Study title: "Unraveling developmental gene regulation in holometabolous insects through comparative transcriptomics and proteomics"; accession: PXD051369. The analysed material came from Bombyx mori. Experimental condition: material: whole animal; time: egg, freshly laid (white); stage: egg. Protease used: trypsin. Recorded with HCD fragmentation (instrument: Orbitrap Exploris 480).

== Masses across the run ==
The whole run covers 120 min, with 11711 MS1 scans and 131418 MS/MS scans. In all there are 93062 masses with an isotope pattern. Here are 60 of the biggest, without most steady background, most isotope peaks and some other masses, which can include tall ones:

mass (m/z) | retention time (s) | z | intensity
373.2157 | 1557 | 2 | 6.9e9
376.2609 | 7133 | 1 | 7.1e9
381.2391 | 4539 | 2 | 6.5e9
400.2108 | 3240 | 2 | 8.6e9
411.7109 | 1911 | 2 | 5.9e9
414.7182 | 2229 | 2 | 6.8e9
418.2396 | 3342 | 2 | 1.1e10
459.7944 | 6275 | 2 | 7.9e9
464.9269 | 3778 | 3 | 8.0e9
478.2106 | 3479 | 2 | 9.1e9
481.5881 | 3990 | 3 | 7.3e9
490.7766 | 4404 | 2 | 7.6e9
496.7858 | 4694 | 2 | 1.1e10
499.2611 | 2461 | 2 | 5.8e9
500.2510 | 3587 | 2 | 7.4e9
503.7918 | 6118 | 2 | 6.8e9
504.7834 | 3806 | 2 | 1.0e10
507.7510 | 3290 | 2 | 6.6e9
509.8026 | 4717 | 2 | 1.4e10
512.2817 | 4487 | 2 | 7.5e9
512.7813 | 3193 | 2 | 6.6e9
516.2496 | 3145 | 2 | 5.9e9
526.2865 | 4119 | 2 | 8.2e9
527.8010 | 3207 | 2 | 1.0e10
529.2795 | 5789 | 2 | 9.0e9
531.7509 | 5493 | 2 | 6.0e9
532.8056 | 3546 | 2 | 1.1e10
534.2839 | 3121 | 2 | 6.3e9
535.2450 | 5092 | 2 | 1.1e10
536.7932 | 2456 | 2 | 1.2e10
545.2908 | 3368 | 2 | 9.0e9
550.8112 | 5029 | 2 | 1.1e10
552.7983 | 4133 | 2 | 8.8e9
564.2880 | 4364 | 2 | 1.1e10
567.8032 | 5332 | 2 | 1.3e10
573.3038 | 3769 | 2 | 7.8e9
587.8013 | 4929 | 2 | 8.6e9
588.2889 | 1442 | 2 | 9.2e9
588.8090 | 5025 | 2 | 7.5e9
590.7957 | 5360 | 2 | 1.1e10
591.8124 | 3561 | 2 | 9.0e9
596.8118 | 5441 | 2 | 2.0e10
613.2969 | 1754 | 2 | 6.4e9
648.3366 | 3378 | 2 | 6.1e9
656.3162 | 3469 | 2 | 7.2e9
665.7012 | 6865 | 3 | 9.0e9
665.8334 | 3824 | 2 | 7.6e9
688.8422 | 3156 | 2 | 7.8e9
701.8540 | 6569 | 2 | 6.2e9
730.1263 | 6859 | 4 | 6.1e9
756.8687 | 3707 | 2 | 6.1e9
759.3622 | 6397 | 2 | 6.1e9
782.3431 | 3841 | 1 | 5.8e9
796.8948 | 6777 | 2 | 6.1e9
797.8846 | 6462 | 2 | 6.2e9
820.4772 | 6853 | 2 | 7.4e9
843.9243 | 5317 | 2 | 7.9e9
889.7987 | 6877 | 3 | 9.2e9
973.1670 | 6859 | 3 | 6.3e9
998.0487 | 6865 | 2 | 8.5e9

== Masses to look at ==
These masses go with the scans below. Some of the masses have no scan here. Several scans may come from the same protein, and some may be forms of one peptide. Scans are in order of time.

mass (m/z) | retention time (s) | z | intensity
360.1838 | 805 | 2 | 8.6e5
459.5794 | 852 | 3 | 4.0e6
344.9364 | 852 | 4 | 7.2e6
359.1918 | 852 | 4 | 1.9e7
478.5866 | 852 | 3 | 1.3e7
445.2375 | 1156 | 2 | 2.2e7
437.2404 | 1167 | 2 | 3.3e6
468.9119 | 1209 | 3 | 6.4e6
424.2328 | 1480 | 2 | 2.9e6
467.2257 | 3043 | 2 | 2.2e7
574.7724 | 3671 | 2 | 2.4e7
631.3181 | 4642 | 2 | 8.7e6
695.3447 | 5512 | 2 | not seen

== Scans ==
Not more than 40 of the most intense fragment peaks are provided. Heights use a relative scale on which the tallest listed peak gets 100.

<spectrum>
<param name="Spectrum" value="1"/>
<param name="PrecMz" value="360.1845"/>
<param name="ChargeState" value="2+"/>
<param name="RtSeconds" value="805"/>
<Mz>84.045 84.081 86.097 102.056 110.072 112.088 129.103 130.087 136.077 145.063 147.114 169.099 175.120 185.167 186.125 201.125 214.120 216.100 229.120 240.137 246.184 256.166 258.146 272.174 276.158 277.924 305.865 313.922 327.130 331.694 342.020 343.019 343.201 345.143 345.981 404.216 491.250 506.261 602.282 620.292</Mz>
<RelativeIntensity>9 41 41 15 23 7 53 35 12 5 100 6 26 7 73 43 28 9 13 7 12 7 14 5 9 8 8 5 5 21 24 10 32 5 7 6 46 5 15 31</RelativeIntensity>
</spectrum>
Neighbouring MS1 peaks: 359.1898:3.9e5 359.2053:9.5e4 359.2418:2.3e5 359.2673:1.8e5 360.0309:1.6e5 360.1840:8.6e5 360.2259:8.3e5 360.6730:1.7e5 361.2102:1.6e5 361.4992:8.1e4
Ion assignments:
immonium E-H2O: 84.045
immonium K-NH3: 84.081
immonium E: 102.056
y1-H2O: 129.103
y1-NH3: 130.087
y1: 147.114
a2: 201.125
SGA internal: 216.100
b2: 229.120
y2-H2O: 258.146
y2: 276.158
ESGA internal: 345.143
y4: 404.216
y5: 491.250
y6-H2O: 602.282
y6: 620.292
Candidate: VESGAEK
Confidence: strong, 90%

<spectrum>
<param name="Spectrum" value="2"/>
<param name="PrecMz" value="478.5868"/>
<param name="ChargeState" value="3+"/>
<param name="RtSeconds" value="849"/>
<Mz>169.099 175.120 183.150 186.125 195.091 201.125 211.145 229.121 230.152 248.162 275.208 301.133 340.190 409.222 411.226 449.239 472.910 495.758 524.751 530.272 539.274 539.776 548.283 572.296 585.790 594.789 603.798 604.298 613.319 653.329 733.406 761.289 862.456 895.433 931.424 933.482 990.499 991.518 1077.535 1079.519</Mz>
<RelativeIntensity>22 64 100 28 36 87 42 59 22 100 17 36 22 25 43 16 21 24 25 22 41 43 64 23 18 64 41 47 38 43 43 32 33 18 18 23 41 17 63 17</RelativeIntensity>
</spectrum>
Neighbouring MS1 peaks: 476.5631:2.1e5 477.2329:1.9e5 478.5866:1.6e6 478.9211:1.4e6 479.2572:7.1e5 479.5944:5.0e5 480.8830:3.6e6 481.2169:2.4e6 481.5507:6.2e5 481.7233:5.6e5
Ion assignments:
VE-CO internal: 201.125
b2-NH3: 211.145
VE internal: 229.121
y2-H2O: 230.152
y2: 248.162
HY internal: 301.133
b3-NH3: 340.190
y3: 411.226
parent-NH3(3+): 472.910
y8(2+): 495.758
y4-H2O: 530.272
y9(2+): 539.274
y9(2+)+i: 539.776
y4: 548.283
b6: 572.296
y10-H2O(2+): 594.789
y10(2+): 603.798
y10(2+)+i: 604.298
y11(2+): 653.329
y5: 733.406
y6: 862.456
y7: 933.482
y8: 990.499
y9: 1077.535
Candidate: KVESGAEK(cam)HYTK
Confidence: strong, 90%

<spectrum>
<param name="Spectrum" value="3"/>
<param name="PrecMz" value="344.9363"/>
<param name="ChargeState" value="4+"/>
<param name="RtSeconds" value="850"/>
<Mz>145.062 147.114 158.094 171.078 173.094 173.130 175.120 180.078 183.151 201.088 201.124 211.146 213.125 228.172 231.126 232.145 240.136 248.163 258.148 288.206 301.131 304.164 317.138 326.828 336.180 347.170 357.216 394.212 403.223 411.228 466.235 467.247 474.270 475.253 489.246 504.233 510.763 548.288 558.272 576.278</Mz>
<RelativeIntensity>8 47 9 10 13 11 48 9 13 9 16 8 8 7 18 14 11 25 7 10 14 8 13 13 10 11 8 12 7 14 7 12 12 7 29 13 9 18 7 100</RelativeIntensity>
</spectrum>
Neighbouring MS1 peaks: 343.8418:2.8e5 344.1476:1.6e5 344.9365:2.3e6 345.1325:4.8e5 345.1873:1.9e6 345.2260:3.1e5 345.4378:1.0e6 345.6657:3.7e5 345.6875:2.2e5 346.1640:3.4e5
Compared with scan 2, the neutral mass is about 57.02 Da lighter. Recurring here: that scan's y2, y3 and y4. Moved by the same mass, divided by the ion's charge: scan 2's y8(2+) to 467.247, y9(2+) to 510.763.
Ion assignments:
y1: 147.114
b2-NH3: 211.146
b2: 228.172
y2: 248.163
b3: 357.216
y6-H2O(2+): 394.212
y3: 411.228
y8(2+): 467.247
y9(2+): 510.763
y4: 548.288
EKHY internal: 558.272
Candidate: KVESGAEKHYTK
Confidence: very strong, 99%

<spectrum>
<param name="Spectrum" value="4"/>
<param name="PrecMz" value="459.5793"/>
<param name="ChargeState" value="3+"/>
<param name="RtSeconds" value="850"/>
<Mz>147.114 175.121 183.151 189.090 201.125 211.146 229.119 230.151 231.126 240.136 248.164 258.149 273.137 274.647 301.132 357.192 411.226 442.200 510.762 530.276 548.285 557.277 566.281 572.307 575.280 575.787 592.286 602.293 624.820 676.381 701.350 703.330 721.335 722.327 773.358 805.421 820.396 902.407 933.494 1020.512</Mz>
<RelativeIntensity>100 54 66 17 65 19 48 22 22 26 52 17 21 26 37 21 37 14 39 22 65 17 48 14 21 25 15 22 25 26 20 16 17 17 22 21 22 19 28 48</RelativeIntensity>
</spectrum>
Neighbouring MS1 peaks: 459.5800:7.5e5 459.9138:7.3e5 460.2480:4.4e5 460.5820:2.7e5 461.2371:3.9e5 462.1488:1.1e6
Same neutral mass as scan 3, at another charge and at about the same time. Shared peaks include scan 3's y1, y2, y3, y4 and y9(2+).
Ion assignments:
y1: 147.114
VE-CO internal: 201.125
b2-NH3: 211.146
VE internal: 229.119
y2-H2O: 230.151
y2: 248.164
HY-CO internal: 273.137
y4(2+): 274.647
HY internal: 301.132
y3: 411.226
y9(2+): 510.762
y4-H2O: 530.276
y4: 548.285
y10-H2O(2+): 566.281
b6: 572.307
y10(2+): 575.280
y11(2+): 624.820
y5: 676.381
b7: 701.350
y6: 805.421
y8: 933.494
y9: 1020.512
Candidate: KVESGAEKHYTK
Confidence: very strong, 99%

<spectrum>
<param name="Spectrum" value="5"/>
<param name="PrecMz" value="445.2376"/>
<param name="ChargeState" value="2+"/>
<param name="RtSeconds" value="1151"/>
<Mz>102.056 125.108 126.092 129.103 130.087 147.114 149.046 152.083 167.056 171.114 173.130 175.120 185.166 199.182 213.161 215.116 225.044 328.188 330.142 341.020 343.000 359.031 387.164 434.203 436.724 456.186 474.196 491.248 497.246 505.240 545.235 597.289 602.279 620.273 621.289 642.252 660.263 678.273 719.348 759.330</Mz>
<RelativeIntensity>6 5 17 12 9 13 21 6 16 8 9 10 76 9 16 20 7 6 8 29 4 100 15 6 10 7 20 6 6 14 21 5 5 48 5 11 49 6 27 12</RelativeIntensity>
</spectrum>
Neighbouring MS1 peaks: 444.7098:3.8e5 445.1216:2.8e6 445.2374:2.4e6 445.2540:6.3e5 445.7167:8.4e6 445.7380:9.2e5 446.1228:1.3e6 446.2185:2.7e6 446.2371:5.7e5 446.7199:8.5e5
Ion assignments:
immonium E: 102.056
y1-H2O: 129.103
y1-NH3: 130.087
y1: 147.114
b1: 171.114
parent-NH3(2+): 436.724
y5: 491.248
b6-NH3: 597.289
y6-H2O: 602.279
y7: 719.348
Candidate: (ac)-KVESGAEK
Confidence: very weak, 35%
Could also be: K(ac)VESGAEK - very weak, 5%
Localization is not certain.

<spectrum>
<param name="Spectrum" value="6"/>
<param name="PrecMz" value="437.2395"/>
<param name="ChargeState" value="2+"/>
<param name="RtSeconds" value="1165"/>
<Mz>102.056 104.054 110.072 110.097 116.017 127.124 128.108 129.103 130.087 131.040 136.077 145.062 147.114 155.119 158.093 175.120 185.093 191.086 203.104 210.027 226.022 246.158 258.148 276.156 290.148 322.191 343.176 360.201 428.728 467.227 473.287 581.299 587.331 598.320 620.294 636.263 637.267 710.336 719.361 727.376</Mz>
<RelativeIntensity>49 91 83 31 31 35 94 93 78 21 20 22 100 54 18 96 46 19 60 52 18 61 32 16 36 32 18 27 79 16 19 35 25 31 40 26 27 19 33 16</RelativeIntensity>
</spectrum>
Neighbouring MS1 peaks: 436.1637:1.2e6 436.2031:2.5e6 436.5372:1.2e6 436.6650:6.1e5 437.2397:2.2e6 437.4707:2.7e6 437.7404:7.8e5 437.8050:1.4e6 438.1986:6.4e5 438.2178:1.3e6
Relative to scan 1, the neutral mass is about 154.11 Da heavier. Recurring here: that scan's y1, y2 and y6.
Ion assignments:
immonium E: 102.056
a1: 127.124
y1-H2O: 129.103
y1-NH3: 130.087
y1: 147.114
b1: 155.119
y2-H2O: 258.148
y2: 276.156
parent-NH3(2+): 428.728
b6-NH3: 581.299
b6: 598.320
y6: 620.294
b7-NH3: 710.336
y7: 719.361
b7: 727.376
Candidate: (+26)-KVESGAEK
Confidence: strong, 90%

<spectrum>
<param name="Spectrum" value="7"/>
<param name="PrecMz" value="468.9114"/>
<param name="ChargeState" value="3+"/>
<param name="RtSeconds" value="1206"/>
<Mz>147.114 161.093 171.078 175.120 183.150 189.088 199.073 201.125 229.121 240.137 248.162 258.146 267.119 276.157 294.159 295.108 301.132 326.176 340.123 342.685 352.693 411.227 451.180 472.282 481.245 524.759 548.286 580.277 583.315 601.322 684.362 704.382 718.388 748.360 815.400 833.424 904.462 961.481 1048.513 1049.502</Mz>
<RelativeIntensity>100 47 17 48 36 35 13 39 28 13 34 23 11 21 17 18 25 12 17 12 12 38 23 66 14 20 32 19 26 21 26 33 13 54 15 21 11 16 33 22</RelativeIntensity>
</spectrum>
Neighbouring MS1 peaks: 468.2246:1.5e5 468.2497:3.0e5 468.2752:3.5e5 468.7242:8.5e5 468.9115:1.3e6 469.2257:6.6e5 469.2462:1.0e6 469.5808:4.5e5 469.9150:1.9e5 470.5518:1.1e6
Compared with scan 3, the neutral mass is about 28.00 Da heavier. The peaks in common include that scan's y1, y2, y3 and y4. Shifted by that mass, divided by the ion's charge: scan 3's y8(2+) to 481.245, y9(2+) to 524.759.
Ion assignments:
y1: 147.114
y2: 248.162
y5(2+): 352.693
y3: 411.227
y8(2+): 481.245
y9(2+): 524.759
y4: 548.286
y10-H2O(2+): 580.277
y5: 704.382
y6: 833.424
y7: 904.462
y8: 961.481
y9: 1048.513
Candidate: KVESGAEK(fo)HYTK
Confidence: strong, 90%

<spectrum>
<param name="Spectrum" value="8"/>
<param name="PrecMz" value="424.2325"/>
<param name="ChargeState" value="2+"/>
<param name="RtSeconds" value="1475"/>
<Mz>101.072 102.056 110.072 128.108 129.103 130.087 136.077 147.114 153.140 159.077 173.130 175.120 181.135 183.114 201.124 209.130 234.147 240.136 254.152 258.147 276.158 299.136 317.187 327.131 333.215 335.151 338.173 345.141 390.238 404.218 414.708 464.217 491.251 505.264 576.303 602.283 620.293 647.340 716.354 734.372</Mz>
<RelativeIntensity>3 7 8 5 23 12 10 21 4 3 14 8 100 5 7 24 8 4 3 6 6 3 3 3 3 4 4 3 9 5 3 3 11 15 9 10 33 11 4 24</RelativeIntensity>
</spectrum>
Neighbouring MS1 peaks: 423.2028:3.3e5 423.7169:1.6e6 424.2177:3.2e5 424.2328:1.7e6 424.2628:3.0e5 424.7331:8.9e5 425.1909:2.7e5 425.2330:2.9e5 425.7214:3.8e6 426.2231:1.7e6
Relative to scan 6, the neutral mass is about 26.01 Da lighter. The peaks in common include that scan's y1, y2 and y6.
Ion assignments:
immonium E: 102.056
y1-H2O: 129.103
y1-NH3: 130.087
y1: 147.114
y2-H2O: 258.147
y2: 276.158
ESGA internal: 345.141
y4: 404.218
y5: 491.251
y6-H2O: 602.283
y6: 620.293
Candidate: KVESGAEK
Confidence: very strong, 99%

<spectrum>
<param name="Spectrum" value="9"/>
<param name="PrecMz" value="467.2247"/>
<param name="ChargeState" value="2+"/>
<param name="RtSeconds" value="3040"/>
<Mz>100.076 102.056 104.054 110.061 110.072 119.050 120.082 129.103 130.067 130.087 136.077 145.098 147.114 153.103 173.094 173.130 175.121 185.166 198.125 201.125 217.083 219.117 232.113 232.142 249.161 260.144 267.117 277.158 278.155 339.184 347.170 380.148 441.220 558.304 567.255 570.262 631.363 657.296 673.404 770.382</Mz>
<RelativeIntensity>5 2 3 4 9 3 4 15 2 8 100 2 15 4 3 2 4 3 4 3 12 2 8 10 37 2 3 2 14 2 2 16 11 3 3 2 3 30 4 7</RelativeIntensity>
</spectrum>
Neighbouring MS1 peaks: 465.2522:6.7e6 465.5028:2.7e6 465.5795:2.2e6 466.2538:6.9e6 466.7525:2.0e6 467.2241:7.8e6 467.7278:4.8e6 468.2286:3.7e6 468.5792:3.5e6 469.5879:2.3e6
Ion assignments:
immonium E: 102.056
immonium M: 104.054
y1-H2O: 129.103
y1-NH3: 130.087
immonium Y: 136.077
y1: 147.114
IS-CO internal: 173.130
IS internal: 201.125
SE internal: 217.083
a2: 249.161
y2-H2O: 260.144
b2: 277.158
y2: 278.155
SEY internal: 380.148
y3: 441.220
y4: 570.262
y5: 657.296
y6: 770.382
Candidate: YISEYMK
Confidence: very strong, 99%

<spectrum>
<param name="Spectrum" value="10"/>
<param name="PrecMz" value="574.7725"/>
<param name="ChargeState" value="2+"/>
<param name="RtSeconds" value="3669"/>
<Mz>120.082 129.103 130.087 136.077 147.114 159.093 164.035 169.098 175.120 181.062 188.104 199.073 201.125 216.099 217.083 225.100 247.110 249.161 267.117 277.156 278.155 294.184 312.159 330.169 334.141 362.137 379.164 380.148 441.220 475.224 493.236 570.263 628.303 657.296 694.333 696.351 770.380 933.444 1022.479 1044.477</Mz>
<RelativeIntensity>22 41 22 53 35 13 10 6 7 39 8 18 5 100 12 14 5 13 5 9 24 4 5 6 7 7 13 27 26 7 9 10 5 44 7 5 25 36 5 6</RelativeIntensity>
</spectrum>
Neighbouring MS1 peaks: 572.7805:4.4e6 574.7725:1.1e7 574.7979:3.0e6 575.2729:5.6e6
Against scan 9, the neutral mass is about 215.10 Da heavier. Recurring here: scan 9's y1, y2, y3, y4, y5 and y6.
Ion assignments:
y1-H2O: 129.103
y1-NH3: 130.087
immonium Y: 136.077
y1: 147.114
a2: 188.104
b2-NH3: 199.073
IS internal: 201.125
b2: 216.099
SE internal: 217.083
YI-CO internal: 249.161
YI internal: 277.156
y2: 278.155
ISE-H2O internal: 312.159
ISE internal: 330.169
b3-NH3: 362.137
b3: 379.164
SEY internal: 380.148
y3: 441.220
b4-NH3: 475.224
YISE internal: 493.236
y4: 570.263
y5: 657.296
y6: 770.380
y7: 933.444
y8-NH3: 1044.477
Candidate: SQYISEYMK
Confidence: very strong, 99%

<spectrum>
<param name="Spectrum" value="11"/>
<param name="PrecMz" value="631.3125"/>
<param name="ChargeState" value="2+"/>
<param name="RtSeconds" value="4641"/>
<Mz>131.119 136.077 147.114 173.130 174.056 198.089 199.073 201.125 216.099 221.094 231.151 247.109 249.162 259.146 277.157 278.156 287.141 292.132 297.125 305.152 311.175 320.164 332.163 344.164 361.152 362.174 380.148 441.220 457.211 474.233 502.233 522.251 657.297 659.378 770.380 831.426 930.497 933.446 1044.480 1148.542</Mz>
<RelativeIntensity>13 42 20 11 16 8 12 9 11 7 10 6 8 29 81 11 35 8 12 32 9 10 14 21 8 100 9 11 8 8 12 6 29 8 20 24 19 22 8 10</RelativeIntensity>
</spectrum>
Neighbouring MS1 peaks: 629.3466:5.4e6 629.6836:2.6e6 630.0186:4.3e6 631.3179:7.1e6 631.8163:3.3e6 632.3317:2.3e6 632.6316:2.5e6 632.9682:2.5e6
Against scan 10, this peptide measures about 113.08 Da heavier. The peaks in common include scan 10's y1, y2, y3, y5, y6 and y7.
Ion assignments:
immonium Y: 136.077
y1: 147.114
a2: 173.130
b2: 201.125
y2: 278.156
b3-H2O: 311.175
SEY internal: 380.148
y3: 441.220
y8-H2O(2+): 522.251
y5: 657.297
y6: 770.380
y7: 933.446
y8-NH3: 1044.480
y9: 1148.542
Candidate: LSQYISEYMK
Confidence: very strong, 99%

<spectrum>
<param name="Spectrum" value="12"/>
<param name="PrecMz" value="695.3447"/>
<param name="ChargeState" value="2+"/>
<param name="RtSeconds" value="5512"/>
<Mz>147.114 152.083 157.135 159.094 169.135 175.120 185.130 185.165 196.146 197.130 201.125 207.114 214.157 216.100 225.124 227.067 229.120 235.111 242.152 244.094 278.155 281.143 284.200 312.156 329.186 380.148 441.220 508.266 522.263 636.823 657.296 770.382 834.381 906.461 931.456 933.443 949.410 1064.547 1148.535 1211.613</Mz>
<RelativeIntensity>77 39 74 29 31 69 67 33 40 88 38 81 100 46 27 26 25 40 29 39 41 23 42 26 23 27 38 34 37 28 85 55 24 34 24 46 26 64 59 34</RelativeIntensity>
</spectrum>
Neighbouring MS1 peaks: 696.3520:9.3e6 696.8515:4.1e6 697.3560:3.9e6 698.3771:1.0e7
Against scan 11, this peptide measures about 128.06 Da heavier. The peaks in common include that scan's y1, y2, y3, y5, y6, y7 and y9. Shifted by that mass: scan 11's b2 to 329.186 (b3 here).
Ion assignments:
y1: 147.114
a2: 214.157
b2-NH3: 225.124
b2: 242.152
y2: 278.155
b3-NH3: 312.156
b3: 329.186
SEY internal: 380.148
y3: 441.220
y5: 657.296
y6: 770.382
b8-H2O: 931.456
y7: 933.443
y9: 1148.535
Candidate: QLSQYISEYMK
Confidence: very strong, 99%

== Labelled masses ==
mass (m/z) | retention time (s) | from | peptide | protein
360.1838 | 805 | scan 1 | VESGAEK | VG
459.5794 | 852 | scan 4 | KVESGAEKHYTK | VG
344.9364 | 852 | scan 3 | KVESGAEKHYTK | VG
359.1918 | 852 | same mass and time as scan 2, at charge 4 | KVESGAEK(cam)HYTK | VG
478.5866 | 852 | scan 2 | KVESGAEK(cam)HYTK | VG
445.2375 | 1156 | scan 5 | (ac)-KVESGAEK (only a guess) | VG, if the peptide is right
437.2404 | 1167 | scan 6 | (+26)-KVESGAEK | VG
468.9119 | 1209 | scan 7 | KVESGAEK(fo)HYTK | VG
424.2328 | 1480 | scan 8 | KVESGAEK | VG
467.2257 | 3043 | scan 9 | YISEYMK | VG
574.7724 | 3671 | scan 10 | SQYISEYMK | VG
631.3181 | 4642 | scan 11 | LSQYISEYMK | VG
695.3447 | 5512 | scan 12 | QLSQYISEYMK | VG

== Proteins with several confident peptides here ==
- Scans 1, 2, 3, 4, 6, 7, 8, 9, 10, 11 and 12: 7 peptides of Vitellogenin (VG, Q27309). These scans cover residues 902-924 of its 1782 residues. Scan 5 may belong here too.